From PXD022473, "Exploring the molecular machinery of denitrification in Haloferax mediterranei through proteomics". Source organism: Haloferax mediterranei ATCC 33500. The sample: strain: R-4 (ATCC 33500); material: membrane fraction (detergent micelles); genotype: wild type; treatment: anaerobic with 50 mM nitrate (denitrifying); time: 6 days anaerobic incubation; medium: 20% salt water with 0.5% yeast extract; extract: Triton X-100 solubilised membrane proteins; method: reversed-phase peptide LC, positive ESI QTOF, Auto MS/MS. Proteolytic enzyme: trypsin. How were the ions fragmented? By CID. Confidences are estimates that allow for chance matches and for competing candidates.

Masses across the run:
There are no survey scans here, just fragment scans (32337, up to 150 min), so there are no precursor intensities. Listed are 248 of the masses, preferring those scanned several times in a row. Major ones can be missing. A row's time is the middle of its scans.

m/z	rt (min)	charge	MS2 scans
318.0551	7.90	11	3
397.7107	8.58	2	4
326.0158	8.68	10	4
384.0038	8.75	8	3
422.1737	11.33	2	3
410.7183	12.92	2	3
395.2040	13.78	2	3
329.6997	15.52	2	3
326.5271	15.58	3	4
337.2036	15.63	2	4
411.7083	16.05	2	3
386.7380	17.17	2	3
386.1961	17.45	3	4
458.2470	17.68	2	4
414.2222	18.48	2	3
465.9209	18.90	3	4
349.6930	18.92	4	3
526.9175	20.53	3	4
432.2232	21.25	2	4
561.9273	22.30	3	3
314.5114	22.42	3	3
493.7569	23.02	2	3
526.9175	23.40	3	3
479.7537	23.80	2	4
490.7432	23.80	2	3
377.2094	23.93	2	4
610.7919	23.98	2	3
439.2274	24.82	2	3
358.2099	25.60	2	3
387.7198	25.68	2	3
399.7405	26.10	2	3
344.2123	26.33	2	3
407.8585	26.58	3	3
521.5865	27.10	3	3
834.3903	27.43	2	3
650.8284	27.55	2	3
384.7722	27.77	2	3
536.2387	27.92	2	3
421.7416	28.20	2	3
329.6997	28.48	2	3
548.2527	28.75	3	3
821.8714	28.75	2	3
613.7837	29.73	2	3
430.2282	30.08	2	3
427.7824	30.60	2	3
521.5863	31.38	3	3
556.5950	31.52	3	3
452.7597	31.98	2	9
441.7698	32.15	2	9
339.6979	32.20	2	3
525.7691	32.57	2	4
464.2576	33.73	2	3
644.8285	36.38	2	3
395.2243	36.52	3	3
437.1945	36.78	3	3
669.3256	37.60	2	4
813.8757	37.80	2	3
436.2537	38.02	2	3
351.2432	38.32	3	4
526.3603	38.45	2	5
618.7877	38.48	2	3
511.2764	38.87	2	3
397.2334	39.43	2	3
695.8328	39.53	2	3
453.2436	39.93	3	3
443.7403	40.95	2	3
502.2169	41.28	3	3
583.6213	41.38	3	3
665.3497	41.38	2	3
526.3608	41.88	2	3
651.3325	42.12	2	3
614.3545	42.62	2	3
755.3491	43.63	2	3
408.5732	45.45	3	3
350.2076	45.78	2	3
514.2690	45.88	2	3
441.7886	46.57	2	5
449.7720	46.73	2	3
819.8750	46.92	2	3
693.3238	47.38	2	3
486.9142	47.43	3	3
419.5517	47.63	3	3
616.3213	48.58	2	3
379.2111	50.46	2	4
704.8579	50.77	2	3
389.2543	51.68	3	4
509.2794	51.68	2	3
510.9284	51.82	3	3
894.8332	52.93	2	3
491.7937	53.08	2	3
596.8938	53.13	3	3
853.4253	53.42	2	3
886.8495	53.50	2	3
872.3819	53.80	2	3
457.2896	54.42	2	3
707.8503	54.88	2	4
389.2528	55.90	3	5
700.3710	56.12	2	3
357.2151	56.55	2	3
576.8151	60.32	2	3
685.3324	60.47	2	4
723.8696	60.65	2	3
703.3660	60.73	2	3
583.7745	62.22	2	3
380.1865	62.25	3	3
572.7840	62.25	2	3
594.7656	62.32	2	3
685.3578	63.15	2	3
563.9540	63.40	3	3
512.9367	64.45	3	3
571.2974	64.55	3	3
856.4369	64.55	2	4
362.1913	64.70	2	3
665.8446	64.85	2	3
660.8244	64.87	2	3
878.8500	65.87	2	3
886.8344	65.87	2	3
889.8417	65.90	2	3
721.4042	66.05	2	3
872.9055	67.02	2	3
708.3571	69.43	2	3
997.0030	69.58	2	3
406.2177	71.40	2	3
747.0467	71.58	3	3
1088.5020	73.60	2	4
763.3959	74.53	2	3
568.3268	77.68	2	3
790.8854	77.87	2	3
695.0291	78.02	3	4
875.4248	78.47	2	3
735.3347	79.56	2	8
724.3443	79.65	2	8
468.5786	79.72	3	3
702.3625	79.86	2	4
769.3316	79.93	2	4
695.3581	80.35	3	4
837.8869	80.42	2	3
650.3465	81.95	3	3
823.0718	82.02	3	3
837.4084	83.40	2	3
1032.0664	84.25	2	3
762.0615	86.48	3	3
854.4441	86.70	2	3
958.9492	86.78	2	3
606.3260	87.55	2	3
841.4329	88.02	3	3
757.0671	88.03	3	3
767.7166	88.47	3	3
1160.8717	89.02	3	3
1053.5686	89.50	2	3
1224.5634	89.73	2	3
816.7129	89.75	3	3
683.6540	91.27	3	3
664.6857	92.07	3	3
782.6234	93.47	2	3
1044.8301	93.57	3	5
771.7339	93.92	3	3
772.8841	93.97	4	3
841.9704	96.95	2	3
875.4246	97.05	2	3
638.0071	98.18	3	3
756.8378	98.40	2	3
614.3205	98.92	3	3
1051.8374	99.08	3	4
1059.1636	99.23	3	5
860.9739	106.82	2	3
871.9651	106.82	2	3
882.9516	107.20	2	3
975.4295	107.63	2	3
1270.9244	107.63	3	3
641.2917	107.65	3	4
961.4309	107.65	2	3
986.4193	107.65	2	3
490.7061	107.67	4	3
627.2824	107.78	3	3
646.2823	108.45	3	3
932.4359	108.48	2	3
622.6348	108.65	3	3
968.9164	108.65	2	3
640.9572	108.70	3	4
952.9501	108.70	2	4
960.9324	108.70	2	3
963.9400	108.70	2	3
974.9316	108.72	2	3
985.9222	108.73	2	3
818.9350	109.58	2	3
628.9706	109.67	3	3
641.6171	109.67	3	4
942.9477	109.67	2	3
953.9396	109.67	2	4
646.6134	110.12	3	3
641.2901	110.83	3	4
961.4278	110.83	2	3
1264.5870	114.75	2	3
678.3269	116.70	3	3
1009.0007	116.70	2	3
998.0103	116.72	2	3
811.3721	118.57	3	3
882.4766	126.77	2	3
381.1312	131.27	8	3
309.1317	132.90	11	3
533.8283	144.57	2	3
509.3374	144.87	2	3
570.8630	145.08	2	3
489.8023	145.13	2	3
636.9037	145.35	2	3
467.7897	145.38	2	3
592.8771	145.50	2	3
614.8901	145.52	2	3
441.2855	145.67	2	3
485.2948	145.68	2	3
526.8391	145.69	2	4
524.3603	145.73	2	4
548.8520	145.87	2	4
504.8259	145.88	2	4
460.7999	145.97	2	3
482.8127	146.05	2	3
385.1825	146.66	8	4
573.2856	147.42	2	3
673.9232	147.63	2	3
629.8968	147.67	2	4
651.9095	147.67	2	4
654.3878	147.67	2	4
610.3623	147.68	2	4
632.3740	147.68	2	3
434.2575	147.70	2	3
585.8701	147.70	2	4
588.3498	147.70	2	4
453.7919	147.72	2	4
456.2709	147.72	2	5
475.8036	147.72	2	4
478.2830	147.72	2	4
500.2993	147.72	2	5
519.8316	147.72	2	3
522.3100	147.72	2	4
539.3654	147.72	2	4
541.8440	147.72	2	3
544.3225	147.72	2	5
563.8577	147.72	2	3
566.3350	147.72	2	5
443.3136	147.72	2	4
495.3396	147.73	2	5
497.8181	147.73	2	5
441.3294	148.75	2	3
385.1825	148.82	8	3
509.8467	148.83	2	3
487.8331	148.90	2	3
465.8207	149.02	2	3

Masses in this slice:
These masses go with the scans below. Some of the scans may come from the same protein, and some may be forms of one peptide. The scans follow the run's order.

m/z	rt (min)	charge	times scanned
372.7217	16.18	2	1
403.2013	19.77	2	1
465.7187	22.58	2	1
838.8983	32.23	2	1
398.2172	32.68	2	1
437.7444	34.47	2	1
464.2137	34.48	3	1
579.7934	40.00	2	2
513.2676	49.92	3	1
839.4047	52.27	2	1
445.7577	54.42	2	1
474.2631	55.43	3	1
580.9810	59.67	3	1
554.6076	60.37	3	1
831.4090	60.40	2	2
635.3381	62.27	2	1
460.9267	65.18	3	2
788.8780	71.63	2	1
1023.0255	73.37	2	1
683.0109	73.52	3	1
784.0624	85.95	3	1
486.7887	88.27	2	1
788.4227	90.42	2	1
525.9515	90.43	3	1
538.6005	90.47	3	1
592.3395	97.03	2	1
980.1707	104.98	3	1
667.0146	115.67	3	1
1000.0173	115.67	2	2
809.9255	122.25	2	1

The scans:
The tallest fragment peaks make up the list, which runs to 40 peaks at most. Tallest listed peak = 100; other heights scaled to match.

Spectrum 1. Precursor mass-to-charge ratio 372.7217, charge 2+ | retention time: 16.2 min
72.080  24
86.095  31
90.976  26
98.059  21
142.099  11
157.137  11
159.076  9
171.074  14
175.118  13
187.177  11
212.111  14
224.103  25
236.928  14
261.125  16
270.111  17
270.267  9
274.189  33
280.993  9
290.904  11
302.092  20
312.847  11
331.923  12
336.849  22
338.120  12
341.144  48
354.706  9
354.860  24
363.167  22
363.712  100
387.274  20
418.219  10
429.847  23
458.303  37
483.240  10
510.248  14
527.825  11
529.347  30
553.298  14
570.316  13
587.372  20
Likeliest peptide: QSAALVR (high, 99%)
From: DUF7847 domain-containing protein (HFX_5073, I3R9J8)
Fragment annotation:
| m/z | ion |
|---|---|
| 72.08 | immonium V |
| 86.10 | immonium L/I |
| 159.08 | int SA |
| 175.12 | y1 |
| 270.11 | b3-NH3 |
| 274.19 | y2 |
| 341.14 | b4-NH3 |
| 363.71 | p-H2O++ |
| 387.27 | y3 |
| 458.30 | y4 |
| 529.35 | y5 |
| 553.30 | b6-NH3 |
| 570.32 | b6 |

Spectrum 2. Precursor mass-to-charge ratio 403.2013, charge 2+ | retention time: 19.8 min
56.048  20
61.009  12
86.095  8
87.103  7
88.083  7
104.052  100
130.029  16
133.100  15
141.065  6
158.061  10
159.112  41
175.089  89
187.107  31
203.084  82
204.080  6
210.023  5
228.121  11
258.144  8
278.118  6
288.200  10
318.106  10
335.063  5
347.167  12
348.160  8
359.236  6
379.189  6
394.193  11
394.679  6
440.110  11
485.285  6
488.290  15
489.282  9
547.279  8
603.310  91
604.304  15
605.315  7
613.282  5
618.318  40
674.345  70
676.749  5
Likeliest peptide: MADEALR (fairly high, 90%)
From: DUF7847 domain-containing protein (HFX_5073, I3R9J8)
Fragment annotation:
| m/z | ion |
|---|---|
| 86.10 | immonium L/I |
| 104.05 | immonium M |
| 175.09 | a2 |
| 203.08 | b2 |
| 288.20 | y2 |
| 318.11 | b3 |
| 359.24 | y3 |
| 394.19 | p-H2O++ |
| 394.68 | p-NH3++ |
| 488.29 | y4 |
| 603.31 | y5 |
| 674.35 | y6 |

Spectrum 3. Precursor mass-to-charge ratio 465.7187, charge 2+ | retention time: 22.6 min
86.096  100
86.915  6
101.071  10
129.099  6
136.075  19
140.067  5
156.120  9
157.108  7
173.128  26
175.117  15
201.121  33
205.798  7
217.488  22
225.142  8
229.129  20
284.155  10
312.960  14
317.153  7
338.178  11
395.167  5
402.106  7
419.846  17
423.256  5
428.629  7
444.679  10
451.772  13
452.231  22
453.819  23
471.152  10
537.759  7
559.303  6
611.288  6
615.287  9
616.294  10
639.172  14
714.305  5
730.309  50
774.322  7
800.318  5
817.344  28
Likeliest peptide: LSDYNYR (high, 99%)
From: Aminopeptidase P family protein (pepQ, I3R4C8)
Fragment annotation:
| m/z | ion |
|---|---|
| 86.10 | immonium L/I |
| 136.08 | immonium Y |
| 157.11 | y1-H2O |
| 173.13 | a2 |
| 175.12 | y1 |
| 201.12 | b2 |
| 338.18 | y2 |
| 452.23 | y3 |
| 615.29 | y4 |
| 730.31 | y5 |
| 800.32 | y6-NH3 |
| 817.34 | y6 |

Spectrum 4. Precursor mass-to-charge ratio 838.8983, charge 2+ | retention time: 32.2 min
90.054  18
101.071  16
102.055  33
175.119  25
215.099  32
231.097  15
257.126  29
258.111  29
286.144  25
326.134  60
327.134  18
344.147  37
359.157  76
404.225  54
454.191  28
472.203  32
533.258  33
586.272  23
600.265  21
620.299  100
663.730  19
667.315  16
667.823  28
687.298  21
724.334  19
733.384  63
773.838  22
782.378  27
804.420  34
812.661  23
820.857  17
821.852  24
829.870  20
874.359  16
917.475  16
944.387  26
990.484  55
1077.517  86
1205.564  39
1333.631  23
Likeliest peptide: [Acetyl]-ATEQQSGEALSETQR (fairly high, 90%)
From: ABC transporter permease protein (malFG-5, I3R825)
Fragment annotation:
| m/z | ion |
|---|---|
| 101.07 | immonium Q |
| 102.06 | immonium E |
| 175.12 | y1 |
| 215.10 | b2 |
| 231.10 | int TE |
| 257.13 | int QQ |
| 326.13 | b3-H2O |
| 344.15 | b3 |
| 359.16 | int TEQ |
| 404.23 | y3 |
| 454.19 | b4-H2O |
| 472.20 | b4 |
| 533.26 | y4 |
| 600.27 | b5 |
| 620.30 | y5 |
| 667.32 | y12++ |
| 687.30 | b6 |
| 733.38 | y6 |
| 773.84 | y14-NH3++ |
| 782.38 | y14++ |
| 804.42 | y7 |
| 829.87 | p-H2O++ |
| 944.39 | b9 |
| 990.48 | y9 |
| 1077.52 | y10 |
| 1205.56 | y11 |
| 1333.63 | y12 |

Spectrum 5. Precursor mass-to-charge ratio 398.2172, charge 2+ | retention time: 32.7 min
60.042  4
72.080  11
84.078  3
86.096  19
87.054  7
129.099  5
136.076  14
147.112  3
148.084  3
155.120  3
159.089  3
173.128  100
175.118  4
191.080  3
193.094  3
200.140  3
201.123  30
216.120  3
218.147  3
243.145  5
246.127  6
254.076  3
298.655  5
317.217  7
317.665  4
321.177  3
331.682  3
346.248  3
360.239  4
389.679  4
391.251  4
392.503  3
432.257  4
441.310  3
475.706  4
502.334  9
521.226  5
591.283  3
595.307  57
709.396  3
Likeliest peptide: SLYDVAK (fairly high, 90%)
From: ABC transporter permease protein (malFG-5, I3R825)
Fragment annotation:
| m/z | ion |
|---|---|
| 72.08 | immonium V |
| 86.10 | immonium L/I |
| 136.08 | immonium Y |
| 147.11 | y1 |
| 173.13 | a2 |
| 200.14 | y2-H2O |
| 201.12 | b2 |
| 218.15 | y2 |
| 317.22 | y3 |
| 595.31 | y5 |

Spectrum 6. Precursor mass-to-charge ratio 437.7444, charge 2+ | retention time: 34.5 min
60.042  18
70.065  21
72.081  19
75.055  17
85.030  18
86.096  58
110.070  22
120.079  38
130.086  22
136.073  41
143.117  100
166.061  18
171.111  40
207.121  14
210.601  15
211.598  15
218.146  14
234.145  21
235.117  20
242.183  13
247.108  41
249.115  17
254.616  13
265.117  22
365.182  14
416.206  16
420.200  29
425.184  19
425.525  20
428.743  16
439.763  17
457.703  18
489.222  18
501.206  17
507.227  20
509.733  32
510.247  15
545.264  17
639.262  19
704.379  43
Likeliest peptide: GIEVIESK (medium, 65%)
From: D-3-phosphoglycerate dehydrogenase (serA, I3R8R4), if the peptide is right
Fragment annotation:
| m/z | ion |
|---|---|
| 72.08 | immonium V |
| 86.10 | immonium L/I |
| 130.09 | y1-NH3 |
| 143.12 | a2 |
| 171.11 | b2 |
| 234.15 | y2 |
| 428.74 | p-H2O++ |
| 704.38 | y6 |

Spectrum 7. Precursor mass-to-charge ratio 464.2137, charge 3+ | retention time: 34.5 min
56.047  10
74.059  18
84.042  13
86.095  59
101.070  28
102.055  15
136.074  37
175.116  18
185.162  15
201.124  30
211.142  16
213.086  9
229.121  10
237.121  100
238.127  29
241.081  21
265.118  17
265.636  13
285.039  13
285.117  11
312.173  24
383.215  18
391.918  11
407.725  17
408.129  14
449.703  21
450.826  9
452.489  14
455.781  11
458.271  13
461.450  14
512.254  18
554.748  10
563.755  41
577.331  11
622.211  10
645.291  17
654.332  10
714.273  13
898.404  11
Likeliest peptide: TYDLDEAAEAHR (high, 99%)
From: NADPH:quinone reductase (adh11, I3R7E7)
Fragment annotation:
| m/z | ion |
|---|---|
| 74.06 | a1 |
| 86.10 | immonium L/I |
| 102.06 | immonium E |
| 136.07 | immonium Y |
| 175.12 | y1 |
| 237.12 | a2 |
| 265.12 | b2 |
| 312.17 | y2 |
| 383.22 | y3 |
| 449.70 | y8++ |
| 512.25 | y4 |
| 554.75 | y10-H2O++ |
| 563.76 | y10++ |
| 645.29 | y11++ |
| 654.33 | y6 |
| 898.40 | y8 |

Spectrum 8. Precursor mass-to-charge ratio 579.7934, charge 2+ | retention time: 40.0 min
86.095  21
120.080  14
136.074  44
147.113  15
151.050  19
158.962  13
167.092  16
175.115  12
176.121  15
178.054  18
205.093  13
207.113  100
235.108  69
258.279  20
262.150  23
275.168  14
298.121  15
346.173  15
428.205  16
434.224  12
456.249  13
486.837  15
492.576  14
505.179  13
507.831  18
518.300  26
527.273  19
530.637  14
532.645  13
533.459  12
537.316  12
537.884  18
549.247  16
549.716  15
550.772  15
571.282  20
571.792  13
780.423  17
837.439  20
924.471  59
Likeliest peptide: SFSGYVGSVQK (high, 99%)
From: Cytochrome C biogenesis protein (dsbD, I3R403)
Fragment annotation:
| m/z | ion |
|---|---|
| 120.08 | immonium F |
| 136.07 | immonium Y |
| 147.11 | y1 |
| 207.11 | a2 |
| 235.11 | b2 |
| 275.17 | y2 |
| 518.30 | y5 |
| 527.27 | y10-H2O++ |
| 571.28 | p-NH3++ |
| 780.42 | y7 |
| 837.44 | y8 |
| 924.47 | y9 |

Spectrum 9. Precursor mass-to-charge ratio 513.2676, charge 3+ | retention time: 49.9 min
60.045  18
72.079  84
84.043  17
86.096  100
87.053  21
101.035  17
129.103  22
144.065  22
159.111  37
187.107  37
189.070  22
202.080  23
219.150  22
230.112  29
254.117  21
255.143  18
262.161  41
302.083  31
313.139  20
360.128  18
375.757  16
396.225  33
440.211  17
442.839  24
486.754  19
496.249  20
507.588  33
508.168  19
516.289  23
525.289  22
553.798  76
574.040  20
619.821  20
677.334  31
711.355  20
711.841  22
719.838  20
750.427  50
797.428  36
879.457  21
Likeliest peptide: VSNMGGLEPEHIVR (fairly high, 90%)
From: Alanine--glyoxylate aminotransferase family protein (agxT, I3R8X2)
Fragment annotation:
| m/z | ion |
|---|---|
| 60.05 | immonium S |
| 72.08 | immonium V |
| 84.04 | immonium E-H2O |
| 86.10 | immonium L/I |
| 87.05 | immonium N |
| 159.11 | a2 |
| 187.11 | b2 |
| 189.07 | int MG |
| 202.08 | int SN |
| 507.59 | p-NH3+++ |
| 516.29 | y9-H2O++ |
| 525.29 | y9++ |
| 553.80 | y10++ |
| 711.36 | y13-NH3++ |
| 750.43 | y6 |
| 879.46 | y7 |

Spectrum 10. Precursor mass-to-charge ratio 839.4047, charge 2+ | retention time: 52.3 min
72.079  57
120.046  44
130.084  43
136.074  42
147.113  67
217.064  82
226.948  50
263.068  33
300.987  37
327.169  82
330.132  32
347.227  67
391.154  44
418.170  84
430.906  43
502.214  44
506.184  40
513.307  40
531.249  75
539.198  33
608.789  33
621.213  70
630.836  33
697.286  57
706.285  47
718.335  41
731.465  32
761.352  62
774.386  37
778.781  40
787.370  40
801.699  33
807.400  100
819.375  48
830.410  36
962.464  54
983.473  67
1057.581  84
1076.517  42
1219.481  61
Likeliest peptide: VGSM[Oxidation]DDPNDTAVLSIK (fairly high, 90%)
From: LysR family transcriptional regulator (HFX_0214, I3R145)
Fragment annotation:
| m/z | ion |
|---|---|
| 72.08 | immonium V |
| 130.08 | y1-NH3 |
| 147.11 | y1 |
| 347.23 | y3 |
| 506.18 | b5 |
| 621.21 | b6 |
| 731.47 | y7 |
| 761.35 | y14++ |
| 807.40 | p-CH4SO++ |
| 1057.58 | y10 |

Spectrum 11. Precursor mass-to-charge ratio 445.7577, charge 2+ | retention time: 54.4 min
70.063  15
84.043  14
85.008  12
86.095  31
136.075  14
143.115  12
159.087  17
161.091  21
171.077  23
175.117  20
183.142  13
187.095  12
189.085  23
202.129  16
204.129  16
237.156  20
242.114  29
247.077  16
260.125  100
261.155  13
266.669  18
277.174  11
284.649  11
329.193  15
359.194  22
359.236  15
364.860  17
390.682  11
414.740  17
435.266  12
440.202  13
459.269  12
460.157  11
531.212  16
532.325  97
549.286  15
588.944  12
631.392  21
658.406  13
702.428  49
Likeliest peptide: TSAVPLFR (high, 98%)
From: Alanine--glyoxylate aminotransferase family protein (agxT, I3R8X2)
Fragment annotation:
| m/z | ion |
|---|---|
| 70.06 | immonium P |
| 86.10 | immonium L/I |
| 161.09 | a2 |
| 171.08 | b2-H2O |
| 175.12 | y1 |
| 189.09 | b2 |
| 242.11 | b3-H2O |
| 260.13 | b3 |
| 266.67 | y4++ |
| 359.19 | b4 |
| 435.27 | y3 |
| 532.33 | y4 |
| 631.39 | y5 |
| 702.43 | y6 |

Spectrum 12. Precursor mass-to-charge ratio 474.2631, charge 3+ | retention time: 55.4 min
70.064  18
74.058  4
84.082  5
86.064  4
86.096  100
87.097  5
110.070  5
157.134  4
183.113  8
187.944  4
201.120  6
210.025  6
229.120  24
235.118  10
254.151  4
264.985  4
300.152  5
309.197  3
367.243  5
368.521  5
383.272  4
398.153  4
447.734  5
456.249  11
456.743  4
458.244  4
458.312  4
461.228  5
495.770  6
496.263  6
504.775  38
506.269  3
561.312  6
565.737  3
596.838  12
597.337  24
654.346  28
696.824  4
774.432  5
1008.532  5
Likeliest peptide: LDAIPHGQMLVAR (high, 99%)
From: D-3-phosphoglycerate dehydrogenase (serA, I3R8R4)
Fragment annotation:
| m/z | ion |
|---|---|
| 70.06 | immonium P |
| 86.10 | immonium L/I |
| 110.07 | immonium H |
| 201.12 | a2 |
| 229.12 | b2 |
| 235.12 | int PH |
| 300.15 | b3 |
| 447.73 | y8-NH3++ |
| 456.25 | y8++ |
| 458.31 | y4 |
| 496.26 | y9-NH3++ |
| 504.78 | y9++ |
| 561.31 | y10++ |
| 596.84 | y11++ |
| 654.35 | y12++ |
| 774.43 | y7 |
| 1008.53 | y9 |

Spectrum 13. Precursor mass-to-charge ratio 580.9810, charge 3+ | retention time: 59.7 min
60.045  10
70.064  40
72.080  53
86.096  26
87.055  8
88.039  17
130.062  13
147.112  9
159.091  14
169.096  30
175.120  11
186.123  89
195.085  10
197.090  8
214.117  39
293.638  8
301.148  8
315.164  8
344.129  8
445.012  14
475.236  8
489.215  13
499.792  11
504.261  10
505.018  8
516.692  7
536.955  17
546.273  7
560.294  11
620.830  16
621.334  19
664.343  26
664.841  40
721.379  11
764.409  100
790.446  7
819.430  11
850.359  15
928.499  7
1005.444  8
Likeliest peptide: NVSISGGQAHLGGQIFR (fairly high, 90%)
From: Alanine--glyoxylate aminotransferase family protein (agxT, I3R8X2)
Fragment annotation:
| m/z | ion |
|---|---|
| 60.05 | immonium S |
| 72.08 | immonium V |
| 86.10 | immonium L/I |
| 87.06 | a1 |
| 175.12 | y1 |
| 186.12 | a2 |
| 197.09 | b2-NH3 |
| 214.12 | b2 |
| 301.15 | b3 |
| 315.16 | int ISGG |
| 620.83 | y12++ |
| 621.33 | y12++ iso1 |
| 664.34 | y13++ |
| 664.84 | y13++ iso1 |
| 764.41 | y15++ |
| 790.45 | y7 |

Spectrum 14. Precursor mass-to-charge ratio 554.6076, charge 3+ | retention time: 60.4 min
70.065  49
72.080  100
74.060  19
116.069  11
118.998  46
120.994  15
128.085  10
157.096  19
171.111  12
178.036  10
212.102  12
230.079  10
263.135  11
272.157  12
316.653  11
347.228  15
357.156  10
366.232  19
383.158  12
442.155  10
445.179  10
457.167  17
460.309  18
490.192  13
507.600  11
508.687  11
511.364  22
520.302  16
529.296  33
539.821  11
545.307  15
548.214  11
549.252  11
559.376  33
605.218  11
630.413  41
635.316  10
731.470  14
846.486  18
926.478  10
Compared with scan 10, this peptide measures about 15.99 Da lighter. The peaks in common include scan 10's y3 and y7. Moved by the same mass: scan 10's b5 to 490.19, b6 to 605.22.
Likeliest peptide: VGSMDDPNDTAVLSIK (high, 99%)
From: LysR family transcriptional regulator (HFX_0214, I3R145)
Fragment annotation:
| m/z | ion |
|---|---|
| 70.07 | immonium P |
| 72.08 | immonium V |
| 74.06 | y1++ |
| 157.10 | b2 |
| 171.11 | int AV |
| 212.10 | int PN |
| 272.16 | int TAV |
| 347.23 | y3 |
| 357.16 | b4-H2O |
| 366.23 | y7++ |
| 442.16 | int DDPN |
| 460.31 | y4 |
| 490.19 | b5 |
| 529.30 | y10++ |
| 559.38 | y5 |
| 605.22 | b6 |
| 630.41 | y6 |
| 635.32 | y12-H2O++ |
| 731.47 | y7 |
| 846.49 | y8 |

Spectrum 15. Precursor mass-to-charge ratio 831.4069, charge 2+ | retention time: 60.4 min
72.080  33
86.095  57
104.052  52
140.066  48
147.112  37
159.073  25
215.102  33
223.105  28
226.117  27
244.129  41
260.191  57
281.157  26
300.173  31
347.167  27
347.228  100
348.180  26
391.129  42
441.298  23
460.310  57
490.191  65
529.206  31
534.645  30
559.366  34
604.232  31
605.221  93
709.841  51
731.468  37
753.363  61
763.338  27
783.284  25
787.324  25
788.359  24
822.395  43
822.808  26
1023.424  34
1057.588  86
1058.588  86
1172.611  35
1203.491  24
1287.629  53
Same neutral mass as scan 14, at another charge and at about the same time. The peaks in common include that scan's b5, b6, y3, y4 and y7.
Likeliest peptide: VGSMDDPNDTAVLSIK (high, 99%)
From: LysR family transcriptional regulator (HFX_0214, I3R145)
Fragment annotation:
| m/z | ion |
|---|---|
| 72.08 | immonium V |
| 86.10 | immonium L/I |
| 104.05 | immonium M |
| 147.11 | y1 |
| 226.12 | b3-H2O |
| 244.13 | b3 |
| 347.23 | y3 |
| 391.13 | int GSMD |
| 460.31 | y4 |
| 490.19 | b5 |
| 605.22 | b6 |
| 709.84 | y13++ |
| 731.47 | y7 |
| 753.36 | y14++ |
| 822.40 | p-H2O++ |
| 1057.59 | y10 |
| 1058.59 | y10 iso1 |
| 1172.61 | y11 |
| 1287.63 | y12 |

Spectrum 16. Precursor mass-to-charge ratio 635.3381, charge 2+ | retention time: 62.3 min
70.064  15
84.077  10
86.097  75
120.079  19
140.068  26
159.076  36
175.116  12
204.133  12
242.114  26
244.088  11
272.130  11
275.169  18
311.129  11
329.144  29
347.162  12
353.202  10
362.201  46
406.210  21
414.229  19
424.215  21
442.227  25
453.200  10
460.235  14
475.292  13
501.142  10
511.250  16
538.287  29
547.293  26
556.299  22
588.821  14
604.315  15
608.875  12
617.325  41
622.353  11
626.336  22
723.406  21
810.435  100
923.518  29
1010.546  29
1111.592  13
Likeliest peptide: GTTSLSTFISAGK (high, 99%)
From: DUF7847 domain-containing protein (HFX_5073, I3R9J8)
Fragment annotation:
| m/z | ion |
|---|---|
| 86.10 | immonium L/I |
| 120.08 | immonium F |
| 159.08 | b2 |
| 204.13 | y2 |
| 242.11 | b3-H2O |
| 275.17 | y3 |
| 329.14 | b4-H2O |
| 347.16 | b4 |
| 353.20 | y7-H2O++ |
| 362.20 | y4 |
| 442.23 | b5-H2O |
| 460.24 | b5 |
| 475.29 | y5 |
| 547.29 | y11-H2O++ |
| 556.30 | y11++ |
| 622.35 | y6 |
| 626.34 | p-H2O++ |
| 723.41 | y7 |
| 810.44 | y8 |
| 923.52 | y9 |
| 1010.55 | y10 |
| 1111.59 | y11 |

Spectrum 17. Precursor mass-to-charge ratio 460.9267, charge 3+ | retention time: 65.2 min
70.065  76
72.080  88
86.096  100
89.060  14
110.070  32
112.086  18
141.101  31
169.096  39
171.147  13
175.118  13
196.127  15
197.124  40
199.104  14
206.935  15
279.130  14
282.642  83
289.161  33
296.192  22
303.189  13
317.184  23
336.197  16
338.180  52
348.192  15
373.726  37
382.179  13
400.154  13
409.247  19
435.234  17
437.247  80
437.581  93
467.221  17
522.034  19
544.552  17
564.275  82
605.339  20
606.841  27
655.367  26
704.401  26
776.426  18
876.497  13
Likeliest peptide: APSLHVVLPEYR (high, 99%)
From: Cytochrome C biogenesis protein (dsbD, I3R403)
Fragment annotation:
| m/z | ion |
|---|---|
| 70.07 | immonium P |
| 72.08 | immonium V |
| 86.10 | immonium L/I |
| 110.07 | immonium H |
| 112.09 | immonium R-NH3 |
| 141.10 | a2 |
| 169.10 | b2 |
| 175.12 | y1 |
| 282.64 | y4++ |
| 338.18 | y2 |
| 409.25 | b8++ |
| 435.23 | int PSLH |
| 437.25 | y11+++ |
| 437.58 | y11+++ iso1 |
| 467.22 | y3 |
| 564.28 | y4 |
| 605.34 | b6 |
| 606.84 | y10++ |
| 655.37 | y11++ |
| 704.40 | b7 |
| 776.43 | y6 |

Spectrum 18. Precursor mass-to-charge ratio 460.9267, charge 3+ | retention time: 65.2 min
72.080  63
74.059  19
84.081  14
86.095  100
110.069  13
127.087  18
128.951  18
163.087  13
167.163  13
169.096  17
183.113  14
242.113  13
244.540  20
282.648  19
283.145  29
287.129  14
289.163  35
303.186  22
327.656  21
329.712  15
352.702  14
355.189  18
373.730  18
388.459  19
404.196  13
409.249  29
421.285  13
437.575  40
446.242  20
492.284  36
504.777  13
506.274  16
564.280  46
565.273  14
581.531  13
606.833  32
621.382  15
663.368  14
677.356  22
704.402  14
Same precursor as scan 17 and at about the same time. Recurring here: that scan's b2, b7, b8++, y4, y4++ and y10++.
Likeliest peptide: APSLHVVLPEYR (fairly high, 90%)
From: Cytochrome C biogenesis protein (dsbD, I3R403)
Fragment annotation:
| m/z | ion |
|---|---|
| 72.08 | immonium V |
| 86.10 | immonium L/I |
| 110.07 | immonium H |
| 169.10 | b2 |
| 282.65 | y4++ |
| 352.70 | b7++ |
| 409.25 | b8++ |
| 506.27 | b5 |
| 564.28 | y4 |
| 606.83 | y10++ |
| 677.36 | y5 |
| 704.40 | b7 |

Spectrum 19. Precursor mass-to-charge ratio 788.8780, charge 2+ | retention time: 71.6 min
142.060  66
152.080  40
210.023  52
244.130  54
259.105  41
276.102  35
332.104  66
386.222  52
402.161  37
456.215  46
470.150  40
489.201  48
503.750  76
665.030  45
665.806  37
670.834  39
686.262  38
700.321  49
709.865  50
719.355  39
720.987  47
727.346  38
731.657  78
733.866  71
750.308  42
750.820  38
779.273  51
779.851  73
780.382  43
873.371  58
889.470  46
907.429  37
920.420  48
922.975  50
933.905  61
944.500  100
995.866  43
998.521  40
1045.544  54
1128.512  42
Likeliest peptide: TDDAETAVEEIVER (low, 45%)
From: TATA-box-binding protein (tbp2, I3R5L2), if the peptide is right
Fragment annotation:
| m/z | ion |
|---|---|
| 332.10 | b3 |
| 686.26 | b7-H2O |
| 779.85 | p-H2O++ |
| 944.50 | y8 |
| 1045.54 | y9 |

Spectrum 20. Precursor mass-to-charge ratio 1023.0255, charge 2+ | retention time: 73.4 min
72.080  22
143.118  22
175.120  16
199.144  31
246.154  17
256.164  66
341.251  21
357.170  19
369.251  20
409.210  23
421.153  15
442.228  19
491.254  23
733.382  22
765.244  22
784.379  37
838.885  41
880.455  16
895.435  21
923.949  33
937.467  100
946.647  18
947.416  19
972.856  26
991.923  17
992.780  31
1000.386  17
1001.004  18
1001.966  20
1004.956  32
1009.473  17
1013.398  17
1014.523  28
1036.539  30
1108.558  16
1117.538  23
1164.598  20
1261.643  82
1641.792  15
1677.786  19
Likeliest peptide: VVGIGENDPQVGFELSSAAR (fairly high, 90%)
From: NADPH:quinone reductase (adh11, I3R7E7)
Fragment annotation:
| m/z | ion |
|---|---|
| 72.08 | immonium V |
| 175.12 | y1 |
| 199.14 | b2 |
| 246.15 | y2 |
| 256.16 | b3 |
| 341.25 | a4 |
| 369.25 | b4 |
| 491.25 | y5 |
| 733.38 | y7 |
| 784.38 | b8 |
| 838.89 | y16++ |
| 880.46 | y8 |
| 895.44 | y17++ |
| 923.95 | y18++ |
| 937.47 | y9 |
| 1036.54 | y10 |
| 1108.56 | b11 |
| 1164.60 | y11 |
| 1261.64 | y12 |
| 1641.79 | b16 |

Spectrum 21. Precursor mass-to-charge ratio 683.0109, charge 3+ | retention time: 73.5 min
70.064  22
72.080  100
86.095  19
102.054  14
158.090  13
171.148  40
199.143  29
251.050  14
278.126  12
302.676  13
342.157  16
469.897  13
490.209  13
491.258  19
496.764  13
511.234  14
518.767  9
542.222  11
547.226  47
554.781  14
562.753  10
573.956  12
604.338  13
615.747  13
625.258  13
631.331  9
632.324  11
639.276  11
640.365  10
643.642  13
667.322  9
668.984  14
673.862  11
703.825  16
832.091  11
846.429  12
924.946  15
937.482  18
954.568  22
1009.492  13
Likeliest peptide: VVGIGEN[Deamidated]DPQVGFELSSAAR selected as M+1 (low, 50%); VVGIGENDPQVGFELSSAAR selected as M+2 (very low, 5%)
Deamidation and a 13C precursor both add about 1 Da.
From: NADPH:quinone reductase (adh11, I3R7E7), if the peptide is right
Fragment annotation, assuming the first:
| m/z | ion |
|---|---|
| 70.06 | immonium P |
| 72.08 | immonium V |
| 86.10 | immonium L/I |
| 102.05 | immonium E |
| 158.09 | y1-NH3 |
| 171.15 | a2 |
| 199.14 | b2 |
| 302.68 | y6++ |
| 491.26 | y5 |
| 518.77 | y10++ |
| 604.34 | y6 |
| 631.33 | y12++ |
| 937.48 | y9 |

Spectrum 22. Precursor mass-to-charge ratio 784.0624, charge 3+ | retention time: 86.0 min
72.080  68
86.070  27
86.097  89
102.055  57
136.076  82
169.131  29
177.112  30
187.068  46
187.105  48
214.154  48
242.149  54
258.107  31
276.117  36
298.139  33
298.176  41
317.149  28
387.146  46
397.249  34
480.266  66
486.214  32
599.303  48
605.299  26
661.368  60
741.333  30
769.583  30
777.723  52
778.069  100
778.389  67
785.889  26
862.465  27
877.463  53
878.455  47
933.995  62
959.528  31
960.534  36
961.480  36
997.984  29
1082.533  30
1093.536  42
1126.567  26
Likeliest peptide: VSELGADVVLDYSRDDLADAVK (low, 55%)
From: NADPH:quinone reductase (adh11, I3R7E7), if the peptide is right
Fragment annotation:
| m/z | ion |
|---|---|
| 72.08 | immonium V |
| 86.10 | immonium L/I |
| 102.06 | immonium E |
| 136.08 | immonium Y |
| 187.11 | b2 |
| 242.15 | int LGA |
| 258.11 | int ADA |
| 298.14 | b3-H2O |
| 778.07 | p-H2O+++ |
| 778.39 | p-NH3+++ |
| 961.48 | y18++ |
| 1082.53 | y20++ |
| 1093.54 | b21-H2O++ |

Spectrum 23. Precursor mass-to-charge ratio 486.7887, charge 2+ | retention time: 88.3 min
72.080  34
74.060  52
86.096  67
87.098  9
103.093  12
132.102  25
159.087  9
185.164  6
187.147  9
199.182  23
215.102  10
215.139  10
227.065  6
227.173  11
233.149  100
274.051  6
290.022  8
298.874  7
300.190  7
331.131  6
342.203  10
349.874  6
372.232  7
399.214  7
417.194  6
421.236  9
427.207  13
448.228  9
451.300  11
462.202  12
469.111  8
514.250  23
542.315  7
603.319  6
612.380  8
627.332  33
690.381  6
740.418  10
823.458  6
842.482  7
Likeliest peptide: IIDVDAITL (fairly high, 90%)
From: D-3-phosphoglycerate dehydrogenase (serA, I3R8R4)
Fragment annotation:
| m/z | ion |
|---|---|
| 72.08 | immonium V |
| 74.06 | immonium T |
| 86.10 | immonium L/I |
| 132.10 | y1 |
| 199.18 | a2 |
| 215.10 | int DV |
| 215.14 | y2-H2O |
| 227.17 | b2 |
| 233.15 | y2 |
| 342.20 | b3 |
| 627.33 | b6 |
| 740.42 | b7 |
| 823.46 | b8-H2O |

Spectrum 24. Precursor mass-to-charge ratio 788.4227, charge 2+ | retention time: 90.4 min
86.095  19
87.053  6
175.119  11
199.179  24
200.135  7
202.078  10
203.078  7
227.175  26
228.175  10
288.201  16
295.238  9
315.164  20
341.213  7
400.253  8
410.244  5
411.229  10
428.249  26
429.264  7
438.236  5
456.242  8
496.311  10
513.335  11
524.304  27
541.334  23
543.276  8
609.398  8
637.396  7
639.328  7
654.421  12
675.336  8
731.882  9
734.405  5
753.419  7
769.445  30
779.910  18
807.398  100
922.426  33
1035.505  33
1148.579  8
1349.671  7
Likeliest peptide: LLSNLLDPGSYDLR (high, 99%)
From: LysR family transcriptional regulator (HFX_0214, I3R145)
Fragment annotation:
| m/z | ion |
|---|---|
| 86.10 | immonium L/I |
| 175.12 | y1 |
| 199.18 | a2 |
| 227.18 | b2 |
| 288.20 | y2 |
| 315.16 | int LSN |
| 400.25 | a4 |
| 410.24 | b4-H2O |
| 411.23 | b4-NH3 |
| 428.25 | b4 |
| 456.24 | int NLLD |
| 524.30 | b5-NH3 |
| 541.33 | b5 |
| 637.40 | b6-NH3 |
| 654.42 | b6 |
| 675.34 | y12++ |
| 731.88 | y13++ |
| 769.45 | b7 |
| 779.91 | p-NH3++ |
| 807.40 | y7 |
| 922.43 | y8 |
| 1035.51 | y9 |
| 1148.58 | y10 |
| 1349.67 | y12 |

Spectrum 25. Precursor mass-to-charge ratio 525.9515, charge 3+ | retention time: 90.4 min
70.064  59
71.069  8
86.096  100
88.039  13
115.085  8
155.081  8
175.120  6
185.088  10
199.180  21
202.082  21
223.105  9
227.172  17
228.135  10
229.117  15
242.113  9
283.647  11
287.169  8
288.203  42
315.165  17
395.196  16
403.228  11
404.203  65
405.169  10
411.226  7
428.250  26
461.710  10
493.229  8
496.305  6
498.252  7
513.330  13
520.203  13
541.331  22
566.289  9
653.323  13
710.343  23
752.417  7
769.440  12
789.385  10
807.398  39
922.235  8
The same neutral mass as scan 24, at another charge and at about the same time. Shared peaks include that scan's b2, b4, b5, b7, y1, y2 and y7.
Likeliest peptide: LLSNLLDPGSYDLR (high, 99%)
From: LysR family transcriptional regulator (HFX_0214, I3R145)
Fragment annotation:
| m/z | ion |
|---|---|
| 70.06 | immonium P |
| 71.07 | immonium P iso1 |
| 86.10 | immonium L/I |
| 88.04 | immonium D |
| 155.08 | int PG |
| 175.12 | y1 |
| 199.18 | a2 |
| 202.08 | int SN |
| 227.17 | b2 |
| 228.14 | int NL |
| 229.12 | int LD |
| 242.11 | int PGS |
| 283.65 | y4++ |
| 288.20 | y2 |
| 315.17 | int LSN |
| 395.20 | y7-H2O++ |
| 403.23 | y3 |
| 404.20 | y7++ |
| 411.23 | b4-NH3 |
| 428.25 | b4 |
| 461.71 | y8++ |
| 520.20 | int PGSYD |
| 541.33 | b5 |
| 566.29 | y4 |
| 653.32 | y5 |
| 710.34 | y6 |
| 752.42 | b7-NH3 |
| 769.44 | b7 |
| 789.39 | y7-H2O |
| 807.40 | y7 |

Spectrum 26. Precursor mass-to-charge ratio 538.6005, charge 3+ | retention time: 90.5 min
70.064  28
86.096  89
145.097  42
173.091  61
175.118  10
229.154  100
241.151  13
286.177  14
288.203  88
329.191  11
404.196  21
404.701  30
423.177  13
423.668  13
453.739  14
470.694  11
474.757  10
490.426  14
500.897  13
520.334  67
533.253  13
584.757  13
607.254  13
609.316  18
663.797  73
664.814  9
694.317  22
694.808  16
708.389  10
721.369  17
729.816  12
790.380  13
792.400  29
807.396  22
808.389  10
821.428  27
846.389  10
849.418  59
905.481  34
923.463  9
Likeliest peptide: LLSNLLDPGSYDLR and a calcium ion in place of two protons (+37.947 Da), position not fixed by the fragments (low, 40%)
From: LysR family transcriptional regulator (HFX_0214, I3R145), if the peptide is right
Fragment annotation:
| m/z | ion |
|---|---|
| 70.06 | immonium P |
| 86.10 | immonium L/I |
| 175.12 | y1 |
| 288.20 | y2 |
| 404.20 | y7++ |
| 694.32 | y12++ |
| 790.38 | b7-NH3 |
| 807.40 | b7 |

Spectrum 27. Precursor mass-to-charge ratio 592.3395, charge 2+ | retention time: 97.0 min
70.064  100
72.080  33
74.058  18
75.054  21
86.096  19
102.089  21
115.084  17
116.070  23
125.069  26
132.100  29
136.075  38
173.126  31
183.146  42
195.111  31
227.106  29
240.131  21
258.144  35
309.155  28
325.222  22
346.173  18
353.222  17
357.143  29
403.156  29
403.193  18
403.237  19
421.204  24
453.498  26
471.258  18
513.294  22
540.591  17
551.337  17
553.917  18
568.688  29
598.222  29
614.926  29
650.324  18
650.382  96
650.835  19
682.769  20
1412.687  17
Likeliest peptide: GLSIYPPNPLI (fairly high, 90%)
From: Uncharacterized protein (BM92_00555, M0J8R3)
Fragment annotation:
| m/z | ion |
|---|---|
| 70.06 | immonium P |
| 86.10 | immonium L/I |
| 132.10 | y1 |
| 136.08 | immonium Y |
| 240.13 | b3-H2O |
| 258.14 | b3 |
| 309.16 | int PPN |
| 353.22 | b4-H2O |
| 471.26 | int IYPP |
| 650.38 | y6 |

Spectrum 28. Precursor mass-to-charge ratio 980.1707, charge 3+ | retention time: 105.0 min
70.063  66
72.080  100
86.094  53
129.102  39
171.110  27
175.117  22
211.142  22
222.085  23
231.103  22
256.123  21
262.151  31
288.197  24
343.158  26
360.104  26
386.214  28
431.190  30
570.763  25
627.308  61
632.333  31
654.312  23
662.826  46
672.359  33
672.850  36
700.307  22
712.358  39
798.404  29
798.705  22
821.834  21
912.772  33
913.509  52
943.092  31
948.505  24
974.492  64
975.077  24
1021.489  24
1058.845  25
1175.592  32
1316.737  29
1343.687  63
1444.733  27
Likeliest peptide: AIAGFLADHDIEAVATPADFPLATGDALR (fairly high, 90%)
From: Aminopeptidase P family protein (pepQ, I3R4C8)
Fragment annotation:
| m/z | ion |
|---|---|
| 70.06 | immonium P |
| 72.08 | immonium V |
| 86.09 | immonium L/I |
| 175.12 | y1 |
| 211.14 | int PL |
| 288.20 | y2 |
| 431.19 | int PADF |
| 627.31 | b12++ |
| 632.33 | y6 |
| 662.83 | b13++ |
| 712.36 | b14++ |
| 798.40 | b16++ |
| 913.51 | y9 |
| 974.49 | p-NH3+++ |
| 1175.59 | y11 |
| 1343.69 | y13 |
| 1444.73 | y14 |

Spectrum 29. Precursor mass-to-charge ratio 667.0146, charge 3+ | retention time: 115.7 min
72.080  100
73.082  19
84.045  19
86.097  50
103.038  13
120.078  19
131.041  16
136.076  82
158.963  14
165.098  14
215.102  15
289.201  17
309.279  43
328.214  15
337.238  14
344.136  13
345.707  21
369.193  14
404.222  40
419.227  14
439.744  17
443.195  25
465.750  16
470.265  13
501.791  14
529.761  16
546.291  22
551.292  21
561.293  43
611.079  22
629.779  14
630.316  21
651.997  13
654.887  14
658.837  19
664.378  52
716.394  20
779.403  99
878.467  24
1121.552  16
Likeliest peptide: LGEFVGLQNYVDLFTGAR (fairly high, 90%)
From: ABC transporter permease protein (malFG-5, I3R825)
Fragment annotation:
| m/z | ion |
|---|---|
| 72.08 | immonium V |
| 73.08 | immonium V iso1 |
| 84.05 | immonium E-H2O |
| 86.10 | immonium L/I |
| 120.08 | immonium F |
| 136.08 | immonium Y |
| 215.10 | int VD |
| 404.22 | y4 |
| 419.23 | int LFTG |
| 439.74 | y8++ |
| 546.29 | b5 |
| 551.29 | y5 |
| 664.38 | y6 |
| 716.39 | b7 |
| 779.40 | y7 |
| 878.47 | y8 |
| 1121.55 | b10 |

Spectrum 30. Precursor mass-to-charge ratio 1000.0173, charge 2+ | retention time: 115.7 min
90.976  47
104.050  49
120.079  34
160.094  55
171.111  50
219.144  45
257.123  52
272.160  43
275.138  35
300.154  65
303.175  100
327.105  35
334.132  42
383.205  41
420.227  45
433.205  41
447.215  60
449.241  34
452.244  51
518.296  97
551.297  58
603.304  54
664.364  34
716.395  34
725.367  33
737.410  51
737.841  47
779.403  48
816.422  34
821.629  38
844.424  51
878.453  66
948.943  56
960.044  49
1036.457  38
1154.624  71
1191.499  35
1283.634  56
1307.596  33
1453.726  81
Same neutral mass as scan 29, at another charge and at about the same time. The peaks in common include scan 29's b7, y5, y6, y7 and y8.
Likeliest peptide: LGEFVGLQNYVDLFTGAR (high, 99%)
From: ABC transporter permease protein (malFG-5, I3R825)
Fragment annotation:
| m/z | ion |
|---|---|
| 120.08 | immonium F |
| 171.11 | b2 |
| 272.16 | a3 |
| 300.15 | b3 |
| 303.18 | y3 |
| 433.21 | int GEFV |
| 447.22 | b4 |
| 551.30 | y5 |
| 603.30 | b6 |
| 664.36 | y6 |
| 716.40 | b7 |
| 779.40 | y7 |
| 878.45 | y8 |
| 1283.63 | y11 |
| 1453.73 | y13 |

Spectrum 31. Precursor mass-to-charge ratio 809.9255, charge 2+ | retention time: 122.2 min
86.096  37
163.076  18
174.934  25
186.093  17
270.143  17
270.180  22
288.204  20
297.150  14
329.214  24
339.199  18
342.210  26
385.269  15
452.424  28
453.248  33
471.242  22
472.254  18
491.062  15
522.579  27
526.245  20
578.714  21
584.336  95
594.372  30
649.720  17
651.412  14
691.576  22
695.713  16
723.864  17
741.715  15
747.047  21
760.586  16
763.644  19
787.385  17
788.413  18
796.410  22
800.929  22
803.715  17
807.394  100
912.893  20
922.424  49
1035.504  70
Likeliest peptide: [Carbamyl]-LLSNLLDPGSYDLR (low, 40%)
From: LysR family transcriptional regulator (HFX_0214, I3R145), if the peptide is right
Fragment annotation:
| m/z | ion |
|---|---|
| 86.10 | immonium L/I |
| 270.18 | b2 |
| 288.20 | y2 |
| 329.21 | a3 |
| 339.20 | b3-H2O |
| 453.25 | b4-H2O |
| 584.34 | b5 |
| 807.39 | y7 |
| 922.42 | y8 |
| 1035.50 | y9 |

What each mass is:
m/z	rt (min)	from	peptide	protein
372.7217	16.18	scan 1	QSAALVR	DUF7847 domain-containing protein (I3R9J8)
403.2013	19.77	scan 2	MADEALR	DUF7847 domain-containing protein (I3R9J8)
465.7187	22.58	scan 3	LSDYNYR	pepQ
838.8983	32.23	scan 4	[Acetyl]-ATEQQSGEALSETQR	malFG-5
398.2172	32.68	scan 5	SLYDVAK	malFG-5
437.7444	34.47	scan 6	GIEVIESK (uncertain)	serA, if the peptide is right
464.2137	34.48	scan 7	TYDLDEAAEAHR	adh11
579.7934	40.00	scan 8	SFSGYVGSVQK	dsbD
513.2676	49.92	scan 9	VSNMGGLEPEHIVR	agxT
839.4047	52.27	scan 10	VGSM[Oxidation]DDPNDTAVLSIK	LysR family transcriptional regulator (I3R145)
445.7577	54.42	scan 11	TSAVPLFR	agxT
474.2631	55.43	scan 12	LDAIPHGQMLVAR	serA
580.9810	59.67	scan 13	NVSISGGQAHLGGQIFR	agxT
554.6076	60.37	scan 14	VGSMDDPNDTAVLSIK	LysR family transcriptional regulator (I3R145)
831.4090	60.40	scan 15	VGSMDDPNDTAVLSIK	LysR family transcriptional regulator (I3R145)
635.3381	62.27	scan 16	GTTSLSTFISAGK	DUF7847 domain-containing protein (I3R9J8)
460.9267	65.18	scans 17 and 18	APSLHVVLPEYR	dsbD
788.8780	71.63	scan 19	TDDAETAVEEIVER (only a guess)	tbp2, if the peptide is right
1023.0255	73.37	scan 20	VVGIGENDPQVGFELSSAAR	adh11
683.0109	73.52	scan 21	VVGIGEN[Deamidated]DPQVGFELSSAAR selected as M+1 (uncertain)	adh11, if the peptide is right
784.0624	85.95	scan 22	VSELGADVVLDYSRDDLADAVK (uncertain)	adh11, if the peptide is right
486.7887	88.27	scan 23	IIDVDAITL	serA
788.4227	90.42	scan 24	LLSNLLDPGSYDLR	LysR family transcriptional regulator (I3R145)
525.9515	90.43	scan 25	LLSNLLDPGSYDLR	LysR family transcriptional regulator (I3R145)
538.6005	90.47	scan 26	LLSNLLDPGSYDLR and a calcium ion in place of two protons (+37.947 Da), position not fixed by the fragments (only a guess)	LysR family transcriptional regulator (I3R145), if the peptide is right
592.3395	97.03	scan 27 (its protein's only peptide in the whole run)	GLSIYPPNPLI	Uncharacterized protein (M0J8R3) (rests on one peptide)
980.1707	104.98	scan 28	AIAGFLADHDIEAVATPADFPLATGDALR	pepQ
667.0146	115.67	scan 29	LGEFVGLQNYVDLFTGAR	malFG-5
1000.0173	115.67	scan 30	LGEFVGLQNYVDLFTGAR	malFG-5
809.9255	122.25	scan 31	[Carbamyl]-LLSNLLDPGSYDLR (only a guess)	LysR family transcriptional regulator (I3R145), if the peptide is right

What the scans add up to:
- Scans 1, 2 and 16: 3 peptides of DUF7847 domain-containing protein (HFX_5073, I3R9J8). These scans cover residues 70-89 and 174-180 of its 273 residues.
- Scans 3 and 28: 2 peptides of Aminopeptidase P family protein (pepQ, I3R4C8). These scans cover residues 75-81 and 96-124 of its 391 residues.
- Scans 4, 5, 29 and 30: 3 peptides of ABC transporter permease protein (malFG-5, I3R825). These scans cover residues 2-16, 74-91 and 240-246 of its 341 residues.
- Scans 7 and 20: 2 peptides of NADPH:quinone reductase (adh11, I3R7E7). These scans cover residues 236-255 and 295-306 of its 321 residues. Scans 21 and 22 may belong here too.
- Scans 8, 17 and 18: 2 peptides of Cytochrome C biogenesis protein (dsbD, I3R403). These scans cover residues 112-123 and 194-204 of its 228 residues.
- Scans 9, 11 and 13: 3 peptides of Alanine--glyoxylate aminotransferase family protein (agxT, I3R8X2). These scans cover residues 245-252 and 330-360 of its 392 residues.
- Scans 10, 14, 15, 24 and 25: 2 peptides of LysR family transcriptional regulator (HFX_0214, I3R145). These scans cover residues 124-153 of its 357 residues. Scans 26 and 31 may belong here too.
- Scans 12 and 23: 2 peptides of D-3-phosphoglycerate dehydrogenase (serA, I3R8R4). These scans cover residues 444-456 and 517-525 of its 525 residues. Scan 6 may belong here too.